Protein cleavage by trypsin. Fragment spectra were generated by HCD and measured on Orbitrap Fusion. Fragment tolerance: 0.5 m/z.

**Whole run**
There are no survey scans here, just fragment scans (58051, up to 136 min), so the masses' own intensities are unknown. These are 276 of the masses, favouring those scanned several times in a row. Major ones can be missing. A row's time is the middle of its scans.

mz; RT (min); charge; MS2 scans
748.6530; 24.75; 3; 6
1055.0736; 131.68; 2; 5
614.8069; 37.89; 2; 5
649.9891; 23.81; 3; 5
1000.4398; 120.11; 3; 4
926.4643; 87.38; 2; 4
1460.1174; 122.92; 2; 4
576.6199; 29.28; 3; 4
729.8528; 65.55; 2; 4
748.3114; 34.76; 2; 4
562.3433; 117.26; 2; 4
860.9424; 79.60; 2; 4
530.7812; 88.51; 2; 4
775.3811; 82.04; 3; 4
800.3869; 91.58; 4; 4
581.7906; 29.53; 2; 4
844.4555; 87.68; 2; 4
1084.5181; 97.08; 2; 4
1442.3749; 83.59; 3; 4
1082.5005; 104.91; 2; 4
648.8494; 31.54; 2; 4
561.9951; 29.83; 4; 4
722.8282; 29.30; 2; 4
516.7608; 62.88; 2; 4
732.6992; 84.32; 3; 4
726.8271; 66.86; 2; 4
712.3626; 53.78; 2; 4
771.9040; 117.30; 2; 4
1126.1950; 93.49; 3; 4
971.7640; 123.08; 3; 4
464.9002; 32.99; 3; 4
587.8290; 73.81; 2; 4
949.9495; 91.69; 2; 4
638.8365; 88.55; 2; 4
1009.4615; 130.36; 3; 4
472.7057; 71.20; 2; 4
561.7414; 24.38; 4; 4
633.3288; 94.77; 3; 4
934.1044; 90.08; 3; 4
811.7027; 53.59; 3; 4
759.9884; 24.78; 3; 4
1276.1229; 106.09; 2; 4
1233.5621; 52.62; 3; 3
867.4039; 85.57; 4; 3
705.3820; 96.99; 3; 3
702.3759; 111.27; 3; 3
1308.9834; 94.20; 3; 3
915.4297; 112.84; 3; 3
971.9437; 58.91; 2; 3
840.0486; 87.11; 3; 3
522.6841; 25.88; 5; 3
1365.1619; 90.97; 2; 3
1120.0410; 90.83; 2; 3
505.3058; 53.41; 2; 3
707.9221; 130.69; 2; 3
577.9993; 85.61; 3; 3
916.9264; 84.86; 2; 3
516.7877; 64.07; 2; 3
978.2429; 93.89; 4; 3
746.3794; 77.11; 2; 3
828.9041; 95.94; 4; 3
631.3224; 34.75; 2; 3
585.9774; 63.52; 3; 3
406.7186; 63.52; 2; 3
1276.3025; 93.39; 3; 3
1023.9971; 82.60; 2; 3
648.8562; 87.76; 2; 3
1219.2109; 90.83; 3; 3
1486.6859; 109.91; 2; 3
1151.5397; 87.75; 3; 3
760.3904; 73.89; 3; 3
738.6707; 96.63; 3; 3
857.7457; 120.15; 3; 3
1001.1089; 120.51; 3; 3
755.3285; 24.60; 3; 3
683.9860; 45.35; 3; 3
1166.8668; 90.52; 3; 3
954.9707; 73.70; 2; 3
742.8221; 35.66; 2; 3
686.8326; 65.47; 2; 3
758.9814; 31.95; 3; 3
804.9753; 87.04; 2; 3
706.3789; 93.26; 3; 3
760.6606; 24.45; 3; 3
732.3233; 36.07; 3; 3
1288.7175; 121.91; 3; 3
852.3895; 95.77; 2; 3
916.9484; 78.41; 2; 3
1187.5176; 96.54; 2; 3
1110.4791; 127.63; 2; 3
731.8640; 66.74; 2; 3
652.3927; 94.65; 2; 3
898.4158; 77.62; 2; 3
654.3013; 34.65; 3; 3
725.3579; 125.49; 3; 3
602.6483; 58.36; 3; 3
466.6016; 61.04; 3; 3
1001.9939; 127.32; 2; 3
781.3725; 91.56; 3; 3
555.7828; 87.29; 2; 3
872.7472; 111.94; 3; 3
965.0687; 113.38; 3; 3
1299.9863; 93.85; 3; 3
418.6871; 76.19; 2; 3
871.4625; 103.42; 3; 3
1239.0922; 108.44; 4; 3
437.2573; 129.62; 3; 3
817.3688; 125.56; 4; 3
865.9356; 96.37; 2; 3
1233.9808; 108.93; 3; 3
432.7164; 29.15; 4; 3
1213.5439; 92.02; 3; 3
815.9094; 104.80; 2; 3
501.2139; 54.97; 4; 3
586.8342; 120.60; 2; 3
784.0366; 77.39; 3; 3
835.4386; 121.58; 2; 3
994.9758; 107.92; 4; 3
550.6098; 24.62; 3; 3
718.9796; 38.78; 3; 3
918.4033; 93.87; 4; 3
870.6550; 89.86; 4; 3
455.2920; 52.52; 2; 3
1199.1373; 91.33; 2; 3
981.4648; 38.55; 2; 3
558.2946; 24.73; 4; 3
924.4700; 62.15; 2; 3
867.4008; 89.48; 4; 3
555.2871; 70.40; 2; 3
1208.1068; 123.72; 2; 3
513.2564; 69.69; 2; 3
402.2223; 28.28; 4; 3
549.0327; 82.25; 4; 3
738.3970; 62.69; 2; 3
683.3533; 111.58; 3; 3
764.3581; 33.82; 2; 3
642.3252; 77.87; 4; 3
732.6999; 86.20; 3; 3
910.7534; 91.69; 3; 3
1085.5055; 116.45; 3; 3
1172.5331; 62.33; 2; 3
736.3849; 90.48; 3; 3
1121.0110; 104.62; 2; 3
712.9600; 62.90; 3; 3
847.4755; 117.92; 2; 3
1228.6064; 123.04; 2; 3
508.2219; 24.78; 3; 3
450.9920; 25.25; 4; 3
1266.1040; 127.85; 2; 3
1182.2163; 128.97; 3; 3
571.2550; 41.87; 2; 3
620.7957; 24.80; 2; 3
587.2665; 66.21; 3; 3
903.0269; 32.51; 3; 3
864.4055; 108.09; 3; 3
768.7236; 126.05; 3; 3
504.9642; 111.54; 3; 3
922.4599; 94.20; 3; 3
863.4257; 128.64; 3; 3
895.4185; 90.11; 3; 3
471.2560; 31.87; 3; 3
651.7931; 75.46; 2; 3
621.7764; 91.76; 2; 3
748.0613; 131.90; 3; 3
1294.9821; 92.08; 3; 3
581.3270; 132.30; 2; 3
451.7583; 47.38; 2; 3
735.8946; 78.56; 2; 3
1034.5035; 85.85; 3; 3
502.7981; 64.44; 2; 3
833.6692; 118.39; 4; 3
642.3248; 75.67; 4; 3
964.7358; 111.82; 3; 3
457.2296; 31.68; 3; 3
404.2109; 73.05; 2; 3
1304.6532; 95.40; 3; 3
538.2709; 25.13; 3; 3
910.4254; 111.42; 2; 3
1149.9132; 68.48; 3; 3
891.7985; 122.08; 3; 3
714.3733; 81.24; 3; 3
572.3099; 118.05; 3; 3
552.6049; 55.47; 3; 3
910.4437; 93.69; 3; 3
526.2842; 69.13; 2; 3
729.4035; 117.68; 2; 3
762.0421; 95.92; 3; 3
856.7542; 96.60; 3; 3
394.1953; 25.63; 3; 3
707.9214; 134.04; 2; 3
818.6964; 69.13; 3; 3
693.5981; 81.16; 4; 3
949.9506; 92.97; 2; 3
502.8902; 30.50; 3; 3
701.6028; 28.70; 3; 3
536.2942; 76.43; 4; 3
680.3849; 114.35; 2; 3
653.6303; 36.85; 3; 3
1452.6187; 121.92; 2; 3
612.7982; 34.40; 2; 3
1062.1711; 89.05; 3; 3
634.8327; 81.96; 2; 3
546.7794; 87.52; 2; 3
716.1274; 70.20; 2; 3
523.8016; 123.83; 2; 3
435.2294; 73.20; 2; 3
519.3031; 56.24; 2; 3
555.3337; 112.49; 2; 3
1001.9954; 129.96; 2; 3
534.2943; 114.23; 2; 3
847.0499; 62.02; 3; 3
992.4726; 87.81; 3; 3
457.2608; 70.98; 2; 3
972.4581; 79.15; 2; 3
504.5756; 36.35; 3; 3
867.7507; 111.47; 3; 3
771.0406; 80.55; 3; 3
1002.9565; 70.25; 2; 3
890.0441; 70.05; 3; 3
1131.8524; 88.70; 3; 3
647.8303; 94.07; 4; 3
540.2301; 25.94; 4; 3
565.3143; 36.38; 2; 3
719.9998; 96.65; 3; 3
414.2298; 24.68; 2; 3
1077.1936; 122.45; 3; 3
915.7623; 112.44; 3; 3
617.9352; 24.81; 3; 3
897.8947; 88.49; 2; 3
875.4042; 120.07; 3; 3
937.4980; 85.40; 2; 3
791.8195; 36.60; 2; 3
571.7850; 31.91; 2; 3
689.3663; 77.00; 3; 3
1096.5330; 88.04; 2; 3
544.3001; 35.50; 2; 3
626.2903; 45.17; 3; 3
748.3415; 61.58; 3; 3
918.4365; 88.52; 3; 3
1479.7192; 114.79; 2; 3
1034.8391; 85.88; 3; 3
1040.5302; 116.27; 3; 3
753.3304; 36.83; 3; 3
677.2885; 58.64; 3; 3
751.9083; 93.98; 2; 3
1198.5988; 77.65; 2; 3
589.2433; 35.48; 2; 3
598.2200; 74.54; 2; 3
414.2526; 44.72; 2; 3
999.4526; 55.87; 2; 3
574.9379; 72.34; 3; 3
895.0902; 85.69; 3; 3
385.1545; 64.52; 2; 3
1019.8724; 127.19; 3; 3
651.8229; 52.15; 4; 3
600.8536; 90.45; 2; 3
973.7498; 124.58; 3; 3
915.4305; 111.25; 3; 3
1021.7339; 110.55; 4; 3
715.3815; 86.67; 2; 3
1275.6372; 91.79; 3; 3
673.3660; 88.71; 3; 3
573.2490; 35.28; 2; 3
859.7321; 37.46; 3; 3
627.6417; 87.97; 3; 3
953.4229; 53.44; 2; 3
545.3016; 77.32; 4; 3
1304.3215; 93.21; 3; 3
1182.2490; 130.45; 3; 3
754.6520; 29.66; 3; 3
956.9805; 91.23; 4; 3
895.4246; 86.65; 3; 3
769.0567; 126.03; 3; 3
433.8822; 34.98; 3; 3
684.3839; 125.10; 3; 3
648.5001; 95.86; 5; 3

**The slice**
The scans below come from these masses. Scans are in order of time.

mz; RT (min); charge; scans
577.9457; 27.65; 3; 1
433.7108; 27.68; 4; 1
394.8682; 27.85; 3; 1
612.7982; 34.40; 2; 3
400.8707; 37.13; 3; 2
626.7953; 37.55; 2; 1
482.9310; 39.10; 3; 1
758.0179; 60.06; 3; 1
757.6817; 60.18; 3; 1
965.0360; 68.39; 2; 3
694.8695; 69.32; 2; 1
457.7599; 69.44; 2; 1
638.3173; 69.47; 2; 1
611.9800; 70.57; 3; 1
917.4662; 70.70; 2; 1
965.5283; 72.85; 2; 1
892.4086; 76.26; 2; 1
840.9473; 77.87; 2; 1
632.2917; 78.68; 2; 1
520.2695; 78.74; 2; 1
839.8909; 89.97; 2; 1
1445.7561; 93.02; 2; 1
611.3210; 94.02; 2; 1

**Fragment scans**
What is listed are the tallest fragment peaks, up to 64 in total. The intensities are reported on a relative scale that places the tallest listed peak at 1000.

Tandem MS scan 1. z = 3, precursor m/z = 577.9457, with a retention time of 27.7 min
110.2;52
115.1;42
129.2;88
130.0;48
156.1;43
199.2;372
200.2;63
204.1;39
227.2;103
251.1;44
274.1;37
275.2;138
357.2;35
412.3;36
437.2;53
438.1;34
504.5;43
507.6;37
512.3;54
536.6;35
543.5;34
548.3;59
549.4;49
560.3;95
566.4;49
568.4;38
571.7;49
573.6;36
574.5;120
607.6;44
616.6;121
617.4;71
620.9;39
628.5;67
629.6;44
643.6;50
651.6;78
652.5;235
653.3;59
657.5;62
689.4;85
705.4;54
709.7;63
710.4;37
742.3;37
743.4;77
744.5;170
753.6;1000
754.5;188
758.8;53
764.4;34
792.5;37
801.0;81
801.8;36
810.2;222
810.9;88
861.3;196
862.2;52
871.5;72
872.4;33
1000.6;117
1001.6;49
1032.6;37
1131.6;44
Labelled peaks: 204.1 -> y2 | 275.2 -> y3 | 412.3 -> y4 | 743.4 -> y7 | 871.5 -> y8 | 1000.6 -> y9 | 1131.6 -> y10 | 566.4 -> y10 2+ | 652.5 -> y12 2+ | 753.6 -> y14 2+ | 810.2 -> y15 2+ | 227.2 -> b2 | 129.2 -> y1-H2O | 744.5 -> y14-H2O 2+ | 801.0 -> y15-H2O 2+ | 199.2 -> a2 | 110.2 -> imm. H | 872.4 -> y8 isotope | 1001.6 -> y9 isotope
Best hit: LLSDATMEKDESHAGK (prob. 99%)

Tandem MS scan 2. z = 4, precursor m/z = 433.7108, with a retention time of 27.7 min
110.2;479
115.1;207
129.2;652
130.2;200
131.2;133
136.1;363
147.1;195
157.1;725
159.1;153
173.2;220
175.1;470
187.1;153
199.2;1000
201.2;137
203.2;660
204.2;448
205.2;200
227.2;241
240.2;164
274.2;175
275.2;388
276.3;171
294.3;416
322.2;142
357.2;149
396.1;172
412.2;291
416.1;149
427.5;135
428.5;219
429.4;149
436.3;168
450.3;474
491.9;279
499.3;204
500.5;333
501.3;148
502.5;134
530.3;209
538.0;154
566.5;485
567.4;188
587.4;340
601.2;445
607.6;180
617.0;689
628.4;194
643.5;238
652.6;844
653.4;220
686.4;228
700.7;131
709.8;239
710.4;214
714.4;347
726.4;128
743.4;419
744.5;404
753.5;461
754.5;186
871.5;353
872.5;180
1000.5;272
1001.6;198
The same neutral mass as scan 1, in a different charge state and at about the same time. Recurring here: that scan's y3, y4, y7, y8, y9, y10 2+, y12 2+ and y14 2+.
Labelled peaks: 147.1 -> y1 | 204.2 -> y2 | 275.2 -> y3 | 412.2 -> y4 | 499.3 -> y5 | 628.4 -> y6 | 743.4 -> y7 | 871.5 -> y8 | 436.3 -> y8 2+ | 1000.5 -> y9 | 566.5 -> y10 2+ | 617.0 -> y11 2+ | 652.6 -> y12 2+ | 709.8 -> y13 2+ | 753.5 -> y14 2+ | 227.2 -> b2 | 601.2 -> b6 | 129.2 -> y1-H2O | 187.1 -> y2-NH3 | 726.4 -> y7-NH3 | 491.9 -> y9-H2O 2+ | 643.5 -> y12-H2O 2+ | 714.4 -> b7-H2O | 199.2 -> a2 | 110.2 -> imm. H | 872.5 -> y8 isotope | 1001.6 -> y9 isotope
Best hit: LLSDATMEKDESHAGK (prob. 99%)

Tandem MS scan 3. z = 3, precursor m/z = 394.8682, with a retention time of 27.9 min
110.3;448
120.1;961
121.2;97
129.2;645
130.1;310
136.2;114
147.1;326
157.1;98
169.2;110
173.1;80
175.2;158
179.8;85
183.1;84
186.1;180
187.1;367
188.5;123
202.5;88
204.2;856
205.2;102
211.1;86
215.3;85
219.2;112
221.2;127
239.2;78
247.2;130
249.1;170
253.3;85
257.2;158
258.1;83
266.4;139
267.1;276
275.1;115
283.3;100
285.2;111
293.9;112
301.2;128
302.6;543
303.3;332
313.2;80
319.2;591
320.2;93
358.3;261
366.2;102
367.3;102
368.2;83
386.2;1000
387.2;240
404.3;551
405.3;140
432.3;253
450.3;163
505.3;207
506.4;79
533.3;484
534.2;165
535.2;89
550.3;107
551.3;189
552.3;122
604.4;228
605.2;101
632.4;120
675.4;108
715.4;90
Labelled peaks: 147.1 -> y1 | 204.2 -> y2 | 319.2 -> y3 | 432.3 -> y4 | 533.3 -> y5 | 632.4 -> y6 | 404.3 -> b3 | 551.3 -> b4 | 129.2 -> y1-H2O | 186.1 -> y2-H2O | 187.1 -> y2-NH3 | 301.2 -> y3-H2O | 249.1 -> b2-H2O | 386.2 -> b3-H2O | 239.2 -> a2 | 267.1 -> b2 or y5 2+ | 110.3 -> imm. H | 120.1 -> imm. F | 387.2 -> b3-H2O isotope | 405.3 -> b3 isotope | 534.2 -> y5 isotope
Best hit: EHHFVTIDGK (prob. 99%)

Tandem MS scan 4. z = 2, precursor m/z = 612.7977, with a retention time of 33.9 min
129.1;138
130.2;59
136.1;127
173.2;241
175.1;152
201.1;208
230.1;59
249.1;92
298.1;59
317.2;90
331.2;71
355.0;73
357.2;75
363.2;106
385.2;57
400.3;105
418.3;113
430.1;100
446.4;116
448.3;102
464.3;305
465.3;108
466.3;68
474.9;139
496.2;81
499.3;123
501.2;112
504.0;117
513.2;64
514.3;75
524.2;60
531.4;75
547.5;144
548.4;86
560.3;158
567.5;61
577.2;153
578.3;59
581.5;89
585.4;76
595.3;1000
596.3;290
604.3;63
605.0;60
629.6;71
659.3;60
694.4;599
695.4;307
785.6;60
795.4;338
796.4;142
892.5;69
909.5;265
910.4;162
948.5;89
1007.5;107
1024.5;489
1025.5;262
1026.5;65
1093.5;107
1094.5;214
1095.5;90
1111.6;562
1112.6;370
Labelled peaks: 175.1 -> y1 | 363.2 -> y3 | 464.3 -> y4 | 595.3 -> y5 | 694.4 -> y6 | 795.4 -> y7 | 909.5 -> y8 | 1024.5 -> y9 | 1111.6 -> y10 | 201.1 -> b2 | 430.1 -> b4 | 531.4 -> b5 | 892.5 -> y8-NH3 | 1007.5 -> y9-NH3 | 504.0 -> y9-H2O 2+ | 1093.5 -> y10-H2O | 1094.5 -> y10-NH3 | 513.2 -> b5-H2O | 514.3 -> b5-NH3 | 173.2 -> a2 | 446.4 -> y8-H2O 2+ or y4-H2O | 465.3 -> y4 isotope | 596.3 -> y5 isotope | 695.4 -> y6 isotope | 796.4 -> y7 isotope | 910.4 -> y8 isotope | 1025.5 -> y9 isotope | 1095.5 -> y10-NH3 isotope | 1112.6 -> y10 isotope
Best hit: ISDNTVMTTSR (prob. 99%)

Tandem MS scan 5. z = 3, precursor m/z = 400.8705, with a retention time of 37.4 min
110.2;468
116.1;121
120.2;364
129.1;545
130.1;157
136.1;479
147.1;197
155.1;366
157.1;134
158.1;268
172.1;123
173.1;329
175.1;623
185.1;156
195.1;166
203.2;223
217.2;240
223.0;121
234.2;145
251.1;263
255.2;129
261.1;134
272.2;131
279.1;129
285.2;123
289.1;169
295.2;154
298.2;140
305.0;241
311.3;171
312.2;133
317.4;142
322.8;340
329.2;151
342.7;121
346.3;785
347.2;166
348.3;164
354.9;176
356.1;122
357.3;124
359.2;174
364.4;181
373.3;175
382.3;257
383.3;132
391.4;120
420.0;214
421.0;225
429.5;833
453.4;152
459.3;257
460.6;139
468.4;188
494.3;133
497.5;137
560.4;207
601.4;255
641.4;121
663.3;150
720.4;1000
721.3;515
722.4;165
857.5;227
Labelled peaks: 175.1 -> y1 | 289.1 -> y2 | 346.3 -> y3 | 459.3 -> y4 | 560.4 -> y5 | 663.3 -> y6 | 720.4 -> y7 | 857.5 -> y8 | 429.5 -> y8 2+ | 641.4 -> b6 | 158.1 -> y1-NH3 | 329.2 -> y3-NH3 | 203.2 -> a2 | 110.2 -> imm. H | 721.3 -> y7 isotope
Best hit: VMLHGCTIGNR (prob. 90%)

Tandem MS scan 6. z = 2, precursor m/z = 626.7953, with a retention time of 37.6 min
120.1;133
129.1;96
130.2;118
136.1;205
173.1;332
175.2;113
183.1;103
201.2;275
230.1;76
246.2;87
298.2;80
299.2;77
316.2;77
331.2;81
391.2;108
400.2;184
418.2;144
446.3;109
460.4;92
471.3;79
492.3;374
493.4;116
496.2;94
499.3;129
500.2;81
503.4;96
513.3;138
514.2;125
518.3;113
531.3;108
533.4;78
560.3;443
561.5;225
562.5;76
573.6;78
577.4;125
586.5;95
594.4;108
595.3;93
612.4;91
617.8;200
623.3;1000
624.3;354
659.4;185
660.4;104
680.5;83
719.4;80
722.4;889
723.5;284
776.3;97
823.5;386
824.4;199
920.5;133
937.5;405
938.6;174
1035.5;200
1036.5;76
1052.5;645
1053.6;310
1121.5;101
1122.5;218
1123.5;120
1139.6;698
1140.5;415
Against scan 4, the neutral mass is about 28.00 Da heavier. Recurring here: scan 4's b2, b5 and y1. Moved by the same mass: scan 4's y3 to 391.2, y4 to 492.3, y5 to 623.3, y6 to 722.4, y7 to 823.5.
Labelled peaks: 175.2 -> y1 | 391.2 -> y3 | 492.3 -> y4 | 623.3 -> y5 | 722.4 -> y6 | 823.5 -> y7 | 937.5 -> y8 | 1052.5 -> y9 | 1139.6 -> y10 | 201.2 -> b2 | 316.2 -> b3 | 531.3 -> b5 | 920.5 -> y8-NH3 | 1035.5 -> y9-NH3 | 1121.5 -> y10-H2O | 1122.5 -> y10-NH3 | 183.1 -> b2-H2O | 298.2 -> b3-H2O | 513.3 -> b5-H2O | 612.4 -> b6-H2O | 173.1 -> a2 | 617.8 -> precursor-H2O 2+ | 493.4 -> y4 isotope | 624.3 -> y5 isotope | 723.5 -> y6 isotope | 824.4 -> y7 isotope | 938.6 -> y8 isotope | 1036.5 -> y9-NH3 isotope | 1053.6 -> y9 isotope | 1123.5 -> y10-NH3 isotope | 1140.5 -> y10 isotope
Best hit: ISDNTVMTTS[+27.9949]R (prob. 55%); else ISDNTVMTT[+27.9949]SR (prob. 30%)

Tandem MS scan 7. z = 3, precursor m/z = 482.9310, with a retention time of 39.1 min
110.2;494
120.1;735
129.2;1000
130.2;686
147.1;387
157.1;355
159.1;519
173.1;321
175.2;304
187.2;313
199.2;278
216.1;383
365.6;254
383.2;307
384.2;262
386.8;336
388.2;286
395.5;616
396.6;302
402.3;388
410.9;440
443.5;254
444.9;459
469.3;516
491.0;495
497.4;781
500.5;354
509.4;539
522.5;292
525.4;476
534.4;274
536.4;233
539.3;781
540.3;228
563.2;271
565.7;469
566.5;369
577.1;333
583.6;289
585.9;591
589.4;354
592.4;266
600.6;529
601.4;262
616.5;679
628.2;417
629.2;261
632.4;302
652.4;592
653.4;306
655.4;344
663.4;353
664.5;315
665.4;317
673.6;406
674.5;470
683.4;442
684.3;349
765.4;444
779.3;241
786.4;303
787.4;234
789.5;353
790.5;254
Labelled peaks: 175.2 -> y1 | 402.3 -> y3 | 539.3 -> y4 | 652.4 -> y5 | 789.5 -> y6 | 395.5 -> y6 2+ | 444.9 -> y7 2+ | 509.4 -> y8 2+ | 565.7 -> y9 2+ | 616.5 -> y10 2+ | 673.6 -> y11 2+ | 216.1 -> b2 | 199.2 -> b2-NH3 | 110.2 -> imm. H | 540.3 -> y4 isotope | 653.4 -> y5 isotope
Best hit: TNTLEVHIHNLR (prob. 99%)

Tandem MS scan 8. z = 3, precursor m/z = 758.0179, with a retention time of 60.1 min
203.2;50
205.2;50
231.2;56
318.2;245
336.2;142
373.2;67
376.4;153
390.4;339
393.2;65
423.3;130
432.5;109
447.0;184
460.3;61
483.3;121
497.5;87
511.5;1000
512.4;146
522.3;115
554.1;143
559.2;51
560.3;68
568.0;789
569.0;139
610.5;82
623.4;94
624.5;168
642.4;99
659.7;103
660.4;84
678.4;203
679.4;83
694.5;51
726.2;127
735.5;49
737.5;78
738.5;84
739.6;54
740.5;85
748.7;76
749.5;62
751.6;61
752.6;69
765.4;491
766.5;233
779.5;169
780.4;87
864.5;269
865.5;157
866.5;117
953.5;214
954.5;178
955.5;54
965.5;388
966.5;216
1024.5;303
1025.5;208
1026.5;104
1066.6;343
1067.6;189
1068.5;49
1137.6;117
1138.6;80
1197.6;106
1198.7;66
Labelled peaks: nothing assigned
Best hit: unassigned

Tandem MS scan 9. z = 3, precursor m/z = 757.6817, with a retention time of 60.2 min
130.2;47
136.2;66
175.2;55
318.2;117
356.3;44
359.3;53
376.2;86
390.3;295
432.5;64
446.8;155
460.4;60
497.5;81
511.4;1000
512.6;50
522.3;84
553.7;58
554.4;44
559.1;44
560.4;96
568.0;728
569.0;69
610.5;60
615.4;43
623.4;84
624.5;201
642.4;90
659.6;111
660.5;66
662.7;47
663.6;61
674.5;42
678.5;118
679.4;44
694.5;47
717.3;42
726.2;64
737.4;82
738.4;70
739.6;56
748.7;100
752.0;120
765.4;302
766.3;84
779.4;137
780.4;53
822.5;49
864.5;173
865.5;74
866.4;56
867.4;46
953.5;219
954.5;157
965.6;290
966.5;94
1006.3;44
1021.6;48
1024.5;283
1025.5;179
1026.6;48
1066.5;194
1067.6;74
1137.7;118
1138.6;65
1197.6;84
Labelled peaks: nothing assigned
Best hit: none found

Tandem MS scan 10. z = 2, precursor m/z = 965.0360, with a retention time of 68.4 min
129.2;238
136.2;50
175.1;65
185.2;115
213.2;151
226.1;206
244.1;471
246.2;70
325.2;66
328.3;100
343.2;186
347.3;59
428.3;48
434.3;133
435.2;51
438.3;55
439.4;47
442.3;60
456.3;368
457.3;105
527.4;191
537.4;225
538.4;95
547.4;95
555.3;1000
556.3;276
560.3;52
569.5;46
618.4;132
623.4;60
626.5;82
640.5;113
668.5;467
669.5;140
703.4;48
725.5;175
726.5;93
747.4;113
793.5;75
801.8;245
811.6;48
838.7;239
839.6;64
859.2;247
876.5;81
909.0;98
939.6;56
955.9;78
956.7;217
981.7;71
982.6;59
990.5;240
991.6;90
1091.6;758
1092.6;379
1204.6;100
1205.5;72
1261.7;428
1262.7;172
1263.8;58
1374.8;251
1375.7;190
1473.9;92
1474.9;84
Labelled peaks: 175.1 -> y1 | 246.2 -> y2 | 347.3 -> y3 | 434.3 -> y4 | 547.4 -> y5 | 618.4 -> y6 | 747.4 -> y7 | 876.5 -> y8 | 990.5 -> y9 | 1091.6 -> y10 | 1204.6 -> y11 | 1261.7 -> y12 | 1374.8 -> y13 | 1473.9 -> y14 | 801.8 -> y15 2+ | 859.2 -> y16 2+ | 213.2 -> b2 | 328.3 -> b3 | 456.3 -> b4 | 555.3 -> b5 | 668.5 -> b6 | 725.5 -> b7 | 838.7 -> b8 | 939.6 -> b9 | 438.3 -> b4-H2O | 537.4 -> b5-H2O | 185.2 -> a2 | 428.3 -> a4 | 527.4 -> a5 | 640.5 -> a6 | 435.2 -> y4 isotope | 457.3 -> b4 isotope | 556.3 -> b5 isotope | 669.5 -> b6 isotope | 726.5 -> b7 isotope | 839.6 -> b8 isotope | 991.6 -> y9 isotope | 1092.6 -> y10 isotope | 1205.5 -> y11 isotope | 1262.7 -> y12 isotope | 1375.7 -> y13 isotope | 1474.9 -> y14 isotope
Best hit: LVDKVIGITNEEAISTAR (prob. 99%)

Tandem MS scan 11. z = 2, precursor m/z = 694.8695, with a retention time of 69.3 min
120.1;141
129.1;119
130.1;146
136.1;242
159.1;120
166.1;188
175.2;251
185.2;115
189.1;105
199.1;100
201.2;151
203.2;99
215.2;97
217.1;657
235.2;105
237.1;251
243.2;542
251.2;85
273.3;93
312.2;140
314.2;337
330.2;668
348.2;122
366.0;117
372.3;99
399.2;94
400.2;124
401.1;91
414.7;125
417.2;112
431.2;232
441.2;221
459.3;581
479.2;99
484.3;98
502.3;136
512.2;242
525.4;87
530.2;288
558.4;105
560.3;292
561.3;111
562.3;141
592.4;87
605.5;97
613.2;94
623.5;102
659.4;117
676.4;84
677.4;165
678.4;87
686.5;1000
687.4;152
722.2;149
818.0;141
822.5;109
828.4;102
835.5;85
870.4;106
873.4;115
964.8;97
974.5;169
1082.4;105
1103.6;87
Labelled peaks: nothing assigned
Best hit: not identified

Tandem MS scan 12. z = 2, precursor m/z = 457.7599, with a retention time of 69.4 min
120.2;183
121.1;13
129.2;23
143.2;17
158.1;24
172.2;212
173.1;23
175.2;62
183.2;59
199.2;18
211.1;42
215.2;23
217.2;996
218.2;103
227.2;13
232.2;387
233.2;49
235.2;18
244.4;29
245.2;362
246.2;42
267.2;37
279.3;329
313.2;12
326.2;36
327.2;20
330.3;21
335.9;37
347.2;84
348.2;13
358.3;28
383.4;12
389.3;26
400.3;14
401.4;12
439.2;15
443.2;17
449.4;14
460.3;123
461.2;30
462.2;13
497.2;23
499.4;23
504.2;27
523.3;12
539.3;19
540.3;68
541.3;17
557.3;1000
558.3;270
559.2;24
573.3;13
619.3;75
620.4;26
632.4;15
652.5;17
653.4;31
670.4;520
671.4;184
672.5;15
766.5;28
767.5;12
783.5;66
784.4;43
Labelled peaks: 175.2 -> y1 | 232.2 -> y2 | 347.2 -> y3 | 460.3 -> y4 | 557.3 -> y5 | 279.3 -> y5 2+ | 670.4 -> y6 | 335.9 -> y6 2+ | 783.5 -> y7 | 245.2 -> b2 | 358.3 -> b3 | 158.1 -> y1-NH3 | 215.2 -> y2-NH3 | 653.4 -> y6-NH3 | 766.5 -> y7-NH3 | 217.2 -> a2 | 461.2 -> y4 isotope | 558.3 -> y5 isotope | 671.4 -> y6 isotope | 767.5 -> y7-NH3 isotope | 784.4 -> y7 isotope
Best hit: MILPLDGR (prob. 99%)

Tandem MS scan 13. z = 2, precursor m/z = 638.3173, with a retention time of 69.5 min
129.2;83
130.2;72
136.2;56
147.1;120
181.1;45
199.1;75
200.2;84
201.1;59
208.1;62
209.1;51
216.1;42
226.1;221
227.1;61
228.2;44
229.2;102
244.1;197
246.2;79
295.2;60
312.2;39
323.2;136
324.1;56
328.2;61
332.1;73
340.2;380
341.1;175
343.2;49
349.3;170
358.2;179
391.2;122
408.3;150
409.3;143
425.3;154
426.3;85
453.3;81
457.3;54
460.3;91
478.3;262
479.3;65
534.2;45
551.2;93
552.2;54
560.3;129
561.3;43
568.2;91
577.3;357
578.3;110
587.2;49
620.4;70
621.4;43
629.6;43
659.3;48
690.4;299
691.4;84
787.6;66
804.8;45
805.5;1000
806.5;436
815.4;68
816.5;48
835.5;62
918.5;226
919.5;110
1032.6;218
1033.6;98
Labelled peaks: 147.1 -> y1 | 246.2 -> y2 | 349.3 -> y3 | 478.3 -> y4 | 577.3 -> y5 | 690.4 -> y6 | 805.5 -> y7 | 918.5 -> y8 | 1032.6 -> y9 | 244.1 -> b2 | 358.2 -> b3 | 129.2 -> y1-H2O | 229.2 -> y2-NH3 | 560.3 -> y5-NH3 | 787.6 -> y7-H2O | 226.1 -> b2-H2O | 340.2 -> b3-H2O | 453.3 -> b4-H2O | 568.2 -> b5-H2O | 216.1 -> a2 | 479.3 -> y4 isotope | 561.3 -> y5-NH3 isotope | 578.3 -> y5 isotope | 691.4 -> y6 isotope | 806.5 -> y7 isotope | 919.5 -> y8 isotope | 1033.6 -> y9 isotope
Best hit: ENNIDIVECVK (prob. 90%)

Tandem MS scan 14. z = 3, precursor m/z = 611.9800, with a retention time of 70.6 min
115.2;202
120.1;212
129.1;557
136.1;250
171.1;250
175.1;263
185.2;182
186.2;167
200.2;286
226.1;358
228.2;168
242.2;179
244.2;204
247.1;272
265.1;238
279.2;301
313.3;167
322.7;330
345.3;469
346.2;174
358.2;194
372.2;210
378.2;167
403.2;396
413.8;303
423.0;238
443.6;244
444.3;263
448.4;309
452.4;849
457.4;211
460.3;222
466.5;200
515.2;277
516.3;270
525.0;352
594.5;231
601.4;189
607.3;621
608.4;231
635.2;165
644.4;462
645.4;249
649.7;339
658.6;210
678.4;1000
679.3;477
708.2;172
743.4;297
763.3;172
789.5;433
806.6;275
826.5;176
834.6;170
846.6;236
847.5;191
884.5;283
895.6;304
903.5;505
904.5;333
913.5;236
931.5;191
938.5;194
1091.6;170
Labelled peaks: 175.1 -> y1 | 345.3 -> y3 | 460.3 -> y4 | 607.3 -> y5 | 678.4 -> y6 | 806.6 -> y7 | 903.5 -> y8 | 452.4 -> y8 2+ | 1091.6 -> y10 | 279.2 -> b2 | 378.2 -> b3 | 644.4 -> b5 | 322.7 -> b5 2+ | 743.4 -> b6 | 372.2 -> b6 2+ | 423.0 -> b7 2+ | 931.5 -> b8 | 466.5 -> b8 2+ | 913.5 -> b8-H2O | 457.4 -> b8-H2O 2+ | 515.2 -> b4 or b9 2+ | 120.1 -> imm. F | 608.4 -> y5 isotope | 645.4 -> b5 isotope | 679.3 -> y6 isotope | 904.5 -> y8 isotope
Best hit: [+27.9949]-HLVHEVTSPQAFDGLR (prob. 65%)

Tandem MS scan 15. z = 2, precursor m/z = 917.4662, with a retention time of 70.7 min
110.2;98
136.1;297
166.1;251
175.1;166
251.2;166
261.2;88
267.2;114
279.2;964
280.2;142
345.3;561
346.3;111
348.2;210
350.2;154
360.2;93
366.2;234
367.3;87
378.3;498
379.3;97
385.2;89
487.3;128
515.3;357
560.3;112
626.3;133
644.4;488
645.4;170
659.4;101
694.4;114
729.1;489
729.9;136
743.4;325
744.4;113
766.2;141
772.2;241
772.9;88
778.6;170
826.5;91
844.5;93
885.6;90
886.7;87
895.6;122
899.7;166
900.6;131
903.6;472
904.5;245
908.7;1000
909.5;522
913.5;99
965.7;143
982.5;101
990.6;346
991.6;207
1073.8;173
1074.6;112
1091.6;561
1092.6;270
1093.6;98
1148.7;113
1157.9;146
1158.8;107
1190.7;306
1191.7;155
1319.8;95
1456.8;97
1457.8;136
Labelled peaks: 175.1 -> y1 | 345.3 -> y3 | 903.6 -> y8 | 990.6 -> y9 | 1091.6 -> y10 | 1190.7 -> y11 | 1319.8 -> y12 | 1456.8 -> y13 | 729.1 -> y13 2+ | 778.6 -> y14 2+ | 166.1 -> b1 | 279.2 -> b2 | 378.3 -> b3 | 515.3 -> b4 | 644.4 -> b5 | 743.4 -> b6 | 844.5 -> b7 | 885.6 -> y8-H2O | 261.2 -> b2-H2O | 360.2 -> b3-H2O | 626.3 -> b5-H2O | 826.5 -> b7-H2O | 913.5 -> b8-H2O | 251.2 -> a2 | 350.2 -> a3 | 487.3 -> a4 | 908.7 -> precursor-H2O 2+ | 110.2 -> imm. H | 379.3 -> b3 isotope | 645.4 -> b5 isotope | 744.4 -> b6 isotope | 904.5 -> y8 isotope | 991.6 -> y9 isotope | 1092.6 -> y10 isotope | 1191.7 -> y11 isotope
Best hit: [+27.9949]-HLVHEVTSPQAFDGLR (prob. 85%)

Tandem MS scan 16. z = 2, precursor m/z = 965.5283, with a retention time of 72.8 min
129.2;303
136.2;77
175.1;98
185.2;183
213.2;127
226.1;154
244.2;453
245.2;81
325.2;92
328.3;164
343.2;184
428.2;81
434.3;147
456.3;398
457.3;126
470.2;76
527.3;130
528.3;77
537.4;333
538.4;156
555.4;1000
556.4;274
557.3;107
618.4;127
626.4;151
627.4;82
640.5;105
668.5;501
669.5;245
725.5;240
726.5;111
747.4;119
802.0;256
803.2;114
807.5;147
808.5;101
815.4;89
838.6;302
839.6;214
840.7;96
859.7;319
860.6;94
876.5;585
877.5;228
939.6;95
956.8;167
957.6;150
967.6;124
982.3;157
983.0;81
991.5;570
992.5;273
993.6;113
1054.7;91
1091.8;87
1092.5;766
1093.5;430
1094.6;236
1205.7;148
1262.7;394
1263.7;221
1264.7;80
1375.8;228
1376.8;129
Relative to scan 10, this peptide measures about 0.98 Da heavier. The peaks in common include scan 10's b8, b9, y1, y4, y6, y7, y8 and y15 2+.
Labelled peaks: 175.1 -> y1 | 434.3 -> y4 | 618.4 -> y6 | 747.4 -> y7 | 876.5 -> y8 | 991.5 -> y9 | 1092.5 -> y10 | 1205.7 -> y11 | 1262.7 -> y12 | 1375.8 -> y13 | 802.0 -> y15 2+ | 859.7 -> y16 2+ | 213.2 -> b2 | 328.3 -> b3 | 456.3 -> b4 | 555.4 -> b5 | 668.5 -> b6 | 725.5 -> b7 | 838.6 -> b8 | 939.6 -> b9 | 470.2 -> b9 2+ | 1054.7 -> b10 | 537.4 -> b5-H2O | 185.2 -> a2 | 428.2 -> a4 | 527.3 -> a5 | 640.5 -> a6 | 956.8 -> precursor-H2O 2+ | 457.3 -> b4 isotope | 556.4 -> b5 isotope | 669.5 -> b6 isotope | 726.5 -> b7 isotope | 877.5 -> y8 isotope | 992.5 -> y9 isotope | 1093.5 -> y10 isotope | 1263.7 -> y12 isotope | 1376.8 -> y13 isotope
Best hit: LVDKVIGITN[+0.9840]EEAISTAR (prob. 98%)

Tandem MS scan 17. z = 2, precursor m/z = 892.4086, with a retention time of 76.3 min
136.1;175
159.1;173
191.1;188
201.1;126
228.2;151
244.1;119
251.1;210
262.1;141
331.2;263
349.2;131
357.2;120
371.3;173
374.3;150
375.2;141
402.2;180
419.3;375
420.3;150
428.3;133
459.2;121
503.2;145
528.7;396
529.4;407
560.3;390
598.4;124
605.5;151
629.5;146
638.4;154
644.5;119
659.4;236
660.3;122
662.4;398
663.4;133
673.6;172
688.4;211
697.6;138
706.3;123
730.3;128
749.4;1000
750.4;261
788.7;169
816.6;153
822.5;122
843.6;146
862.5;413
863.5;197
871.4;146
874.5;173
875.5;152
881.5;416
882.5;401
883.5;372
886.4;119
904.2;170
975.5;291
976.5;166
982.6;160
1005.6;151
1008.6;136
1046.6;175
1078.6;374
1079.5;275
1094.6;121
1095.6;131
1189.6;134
Labelled peaks: 419.3 -> y4 | 605.5 -> y5 | 662.4 -> y6 | 749.4 -> y7 | 862.5 -> y8 | 975.5 -> y9 | 1078.6 -> y10 | 191.1 -> b2 | 262.1 -> b3 | 349.2 -> b4 | 706.3 -> b8 | 1189.6 -> y11-NH3 | 244.1 -> b3-H2O | 331.2 -> b4-H2O | 459.2 -> b6-H2O | 560.3 -> b7-H2O | 688.4 -> b8-H2O | 1094.6 -> a12 | 402.2 -> y4-NH3 or b5-H2O | 159.1 -> imm. W | 663.4 -> y6 isotope | 750.4 -> y7 isotope | 863.5 -> y8 isotope | 976.5 -> y9 isotope | 1079.5 -> y10 isotope
Best hit: SCASAGTQCLISGWGNTK (prob. 90%)

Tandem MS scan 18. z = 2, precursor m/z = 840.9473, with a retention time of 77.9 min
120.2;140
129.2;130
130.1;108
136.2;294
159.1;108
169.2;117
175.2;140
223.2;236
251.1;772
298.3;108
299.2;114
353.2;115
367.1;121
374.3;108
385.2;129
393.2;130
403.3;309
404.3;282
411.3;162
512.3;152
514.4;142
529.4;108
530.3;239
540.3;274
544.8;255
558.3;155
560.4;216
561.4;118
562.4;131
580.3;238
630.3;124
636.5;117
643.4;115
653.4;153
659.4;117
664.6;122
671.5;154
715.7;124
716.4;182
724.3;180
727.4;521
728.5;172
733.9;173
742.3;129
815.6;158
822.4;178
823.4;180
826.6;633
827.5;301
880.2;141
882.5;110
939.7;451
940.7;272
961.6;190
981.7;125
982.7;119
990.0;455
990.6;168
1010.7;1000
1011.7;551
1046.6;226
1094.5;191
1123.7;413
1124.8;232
Labelled peaks: 514.4 -> y5 | 727.4 -> y7 | 826.6 -> y8 | 939.7 -> y9 | 1010.7 -> y10 | 1123.7 -> y11 | 562.4 -> y11 2+ | 664.6 -> y13 2+ | 251.1 -> b2 | 411.3 -> b4 | 558.3 -> b5 | 742.3 -> b7 | 129.2 -> y1-H2O | 393.2 -> b4-H2O | 540.3 -> b5-H2O | 724.3 -> b7-H2O | 223.2 -> a2 | 530.3 -> a5 | 643.4 -> a6 | 653.4 -> y6-NH3 or b6-H2O | 120.2 -> imm. F | 136.2 -> imm. Y | 728.5 -> y7 isotope | 827.5 -> y8 isotope | 940.7 -> y9 isotope | 1011.7 -> y10 isotope | 1124.8 -> y11 isotope
Best hit: SYCGFIAIVGRPNVGK (prob. 90%)

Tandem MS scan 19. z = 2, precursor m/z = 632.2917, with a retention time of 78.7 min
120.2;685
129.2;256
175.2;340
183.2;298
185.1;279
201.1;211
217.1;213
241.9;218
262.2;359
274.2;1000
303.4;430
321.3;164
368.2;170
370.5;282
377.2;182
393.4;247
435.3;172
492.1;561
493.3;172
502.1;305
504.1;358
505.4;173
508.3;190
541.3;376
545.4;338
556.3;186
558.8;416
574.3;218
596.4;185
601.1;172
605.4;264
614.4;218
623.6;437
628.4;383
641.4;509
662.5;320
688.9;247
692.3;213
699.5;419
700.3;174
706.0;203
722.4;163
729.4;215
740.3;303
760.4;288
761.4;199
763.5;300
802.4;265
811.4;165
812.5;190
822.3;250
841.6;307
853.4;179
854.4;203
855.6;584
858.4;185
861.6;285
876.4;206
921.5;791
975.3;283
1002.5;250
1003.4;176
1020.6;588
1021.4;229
Labelled peaks: 175.2 -> y1 | 274.2 -> y2 | 504.1 -> y4 | 641.4 -> y5 | 321.3 -> y5 2+ | 740.3 -> y6 | 855.6 -> y7 | 1002.5 -> y8 | 502.1 -> y8 2+ | 558.8 -> y9 2+ | 262.2 -> b2 | 760.4 -> b6 | 545.4 -> b9 2+ | 722.4 -> y6-H2O | 605.4 -> b5-H2O | 858.4 -> b7-NH3 | 623.6 -> precursor-H2O 2+ | 1003.4 -> y8 isotope
Best hit: FNFDVHDDVR (prob. 99%)

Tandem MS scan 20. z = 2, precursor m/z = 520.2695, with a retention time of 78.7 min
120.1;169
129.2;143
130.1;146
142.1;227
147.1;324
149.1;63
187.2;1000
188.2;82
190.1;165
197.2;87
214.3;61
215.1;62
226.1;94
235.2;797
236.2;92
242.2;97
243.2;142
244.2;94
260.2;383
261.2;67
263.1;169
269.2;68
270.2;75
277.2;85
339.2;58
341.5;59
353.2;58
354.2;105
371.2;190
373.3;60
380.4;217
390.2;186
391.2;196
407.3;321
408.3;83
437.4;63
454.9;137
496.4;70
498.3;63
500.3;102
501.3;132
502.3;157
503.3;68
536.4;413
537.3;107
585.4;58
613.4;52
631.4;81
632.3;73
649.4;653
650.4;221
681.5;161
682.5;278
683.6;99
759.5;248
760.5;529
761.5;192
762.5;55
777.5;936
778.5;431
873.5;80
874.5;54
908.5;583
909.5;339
Labelled peaks: 147.1 -> y1 | 260.2 -> y2 | 407.3 -> y3 | 536.4 -> y4 | 649.4 -> y5 | 777.5 -> y6 | 908.5 -> y7 | 454.9 -> y7 2+ | 263.1 -> b2 | 391.2 -> b3 | 129.2 -> y1-H2O | 130.1 -> y1-NH3 | 242.2 -> y2-H2O | 243.2 -> y2-NH3 | 631.4 -> y5-H2O | 759.5 -> y6-H2O | 760.5 -> y6-NH3 | 373.3 -> b3-H2O | 235.2 -> a2 | 120.1 -> imm. F | 408.3 -> y3 isotope | 537.3 -> y4 isotope | 650.4 -> y5 isotope | 761.5 -> y6-NH3 isotope | 778.5 -> y6 isotope | 909.5 -> y7 isotope
Best hit: MMQIEFIK (prob. 99%)

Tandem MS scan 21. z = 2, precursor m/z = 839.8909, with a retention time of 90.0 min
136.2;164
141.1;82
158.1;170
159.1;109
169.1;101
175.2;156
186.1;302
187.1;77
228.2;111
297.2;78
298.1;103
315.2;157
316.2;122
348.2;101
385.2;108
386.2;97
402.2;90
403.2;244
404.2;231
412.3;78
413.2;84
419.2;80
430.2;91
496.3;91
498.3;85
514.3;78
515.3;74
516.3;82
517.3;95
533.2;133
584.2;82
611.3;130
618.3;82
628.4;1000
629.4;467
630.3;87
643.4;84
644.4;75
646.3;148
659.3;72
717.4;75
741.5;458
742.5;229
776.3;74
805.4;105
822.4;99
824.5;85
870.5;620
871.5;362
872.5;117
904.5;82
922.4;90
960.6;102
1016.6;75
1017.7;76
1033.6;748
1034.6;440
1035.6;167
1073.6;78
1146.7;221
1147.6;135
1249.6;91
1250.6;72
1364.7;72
Labelled peaks: 175.2 -> y1 | 402.2 -> y3 | 628.4 -> y5 | 741.5 -> y6 | 870.5 -> y7 | 1033.6 -> y8 | 517.3 -> y8 2+ | 1146.7 -> y9 | 1249.6 -> y10 | 1364.7 -> y11 | 186.1 -> b2 | 315.2 -> b3 | 430.2 -> b4 | 533.2 -> b5 | 646.3 -> b6 | 385.2 -> y3-NH3 | 514.3 -> y4-NH3 | 611.3 -> y5-NH3 | 1016.6 -> y8-NH3 | 169.1 -> b2-NH3 | 297.2 -> b3-H2O | 298.1 -> b3-NH3 | 412.3 -> b4-H2O | 413.2 -> b4-NH3 | 516.3 -> b5-NH3 | 618.3 -> a6 | 158.1 -> a2 or y1-NH3 | 136.2 -> imm. Y | 629.4 -> y5 isotope | 742.5 -> y6 isotope | 871.5 -> y7 isotope | 1034.6 -> y8 isotope | 1147.6 -> y9 isotope | 1250.6 -> y10 isotope
Best hit: NAEDCLYELPENIR (prob. 90%)

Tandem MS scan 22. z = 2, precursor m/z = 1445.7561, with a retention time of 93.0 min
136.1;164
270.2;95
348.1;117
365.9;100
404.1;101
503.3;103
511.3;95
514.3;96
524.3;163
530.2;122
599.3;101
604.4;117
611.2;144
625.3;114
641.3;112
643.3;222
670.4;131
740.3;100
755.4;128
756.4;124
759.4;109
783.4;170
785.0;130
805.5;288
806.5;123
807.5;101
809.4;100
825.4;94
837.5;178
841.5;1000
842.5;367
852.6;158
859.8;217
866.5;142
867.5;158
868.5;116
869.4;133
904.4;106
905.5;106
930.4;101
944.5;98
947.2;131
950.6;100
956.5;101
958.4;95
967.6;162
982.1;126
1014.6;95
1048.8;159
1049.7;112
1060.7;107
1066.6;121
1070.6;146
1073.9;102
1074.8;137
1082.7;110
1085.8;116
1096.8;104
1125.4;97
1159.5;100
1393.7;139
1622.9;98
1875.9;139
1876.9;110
Labelled peaks: 524.3 -> y4 | 841.5 -> y7 | 956.5 -> y8 | 1070.6 -> y9 | 1393.7 -> y12 | 1622.9 -> y15 | 869.4 -> y16 2+ | 670.4 -> b6 | 783.4 -> b7 | 967.6 -> b9 | 1066.6 -> b10 | 837.5 -> b8-NH3 | 950.6 -> b9-NH3 | 755.4 -> a7 | 136.1 -> imm. Y | 842.5 -> y7 isotope
Best hit: LQEGQNIALVSDAGTPLINDPGYHLVR (prob. 90%)

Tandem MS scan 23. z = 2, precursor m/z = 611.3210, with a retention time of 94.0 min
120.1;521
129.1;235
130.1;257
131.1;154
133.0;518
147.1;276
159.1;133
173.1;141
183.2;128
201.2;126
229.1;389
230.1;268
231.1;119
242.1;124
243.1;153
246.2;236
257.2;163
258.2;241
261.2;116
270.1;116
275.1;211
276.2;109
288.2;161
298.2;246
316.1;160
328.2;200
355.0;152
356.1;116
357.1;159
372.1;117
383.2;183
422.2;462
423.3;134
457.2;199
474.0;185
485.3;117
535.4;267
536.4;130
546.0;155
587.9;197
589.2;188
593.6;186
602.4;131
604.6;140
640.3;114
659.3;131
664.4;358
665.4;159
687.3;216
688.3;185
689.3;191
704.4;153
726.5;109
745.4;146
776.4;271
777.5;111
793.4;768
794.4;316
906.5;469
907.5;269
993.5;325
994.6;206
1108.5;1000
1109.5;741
Labelled peaks: 147.1 -> y1 | 275.1 -> y2 | 422.2 -> y3 | 535.4 -> y4 | 664.4 -> y5 | 793.4 -> y6 | 906.5 -> y7 | 993.5 -> y8 | 1108.5 -> y9 | 229.1 -> b2 | 316.1 -> b3 | 687.3 -> b6 | 129.1 -> y1-H2O | 130.1 -> y1-NH3 | 257.2 -> y2-H2O | 258.2 -> y2-NH3 | 776.4 -> y6-NH3 | 298.2 -> b3-H2O | 201.2 -> a2 | 288.2 -> a3 | 659.3 -> a6 | 602.4 -> precursor-H2O 2+ | 120.1 -> imm. F | 423.3 -> y3 isotope | 665.4 -> y5 isotope | 777.5 -> y6-NH3 isotope | 794.4 -> y6 isotope | 907.5 -> y7 isotope | 994.6 -> y8 isotope | 1109.5 -> y9 isotope
Best hit: LN[+0.9840]SLEELFQK (prob. 99%)

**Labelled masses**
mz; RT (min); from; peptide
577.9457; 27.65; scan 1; LLSDATMEKDESHAGK
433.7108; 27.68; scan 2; LLSDATMEKDESHAGK
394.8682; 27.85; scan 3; EHHFVTIDGK
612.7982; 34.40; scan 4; ISDNTVMTTSR
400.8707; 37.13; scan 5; VMLHGCTIGNR
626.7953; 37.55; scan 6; ISDNTVMTTS[+27.9949]R (site uncertain)
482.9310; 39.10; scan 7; TNTLEVHIHNLR
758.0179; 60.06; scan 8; unknown
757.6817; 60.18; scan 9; unknown
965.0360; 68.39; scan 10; LVDKVIGITNEEAISTAR
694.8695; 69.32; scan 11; unknown
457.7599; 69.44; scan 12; MILPLDGR
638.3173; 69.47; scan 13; ENNIDIVECVK
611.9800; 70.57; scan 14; [+27.9949]-HLVHEVTSPQAFDGLR (uncertain)
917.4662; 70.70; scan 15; [+27.9949]-HLVHEVTSPQAFDGLR
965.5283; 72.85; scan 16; LVDKVIGITN[+0.9840]EEAISTAR
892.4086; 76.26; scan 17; SCASAGTQCLISGWGNTK
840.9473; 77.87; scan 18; SYCGFIAIVGRPNVGK
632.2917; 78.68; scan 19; FNFDVHDDVR
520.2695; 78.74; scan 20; MMQIEFIK
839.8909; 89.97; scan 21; NAEDCLYELPENIR
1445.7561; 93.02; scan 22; LQEGQNIALVSDAGTPLINDPGYHLVR
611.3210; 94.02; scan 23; LN[+0.9840]SLEELFQK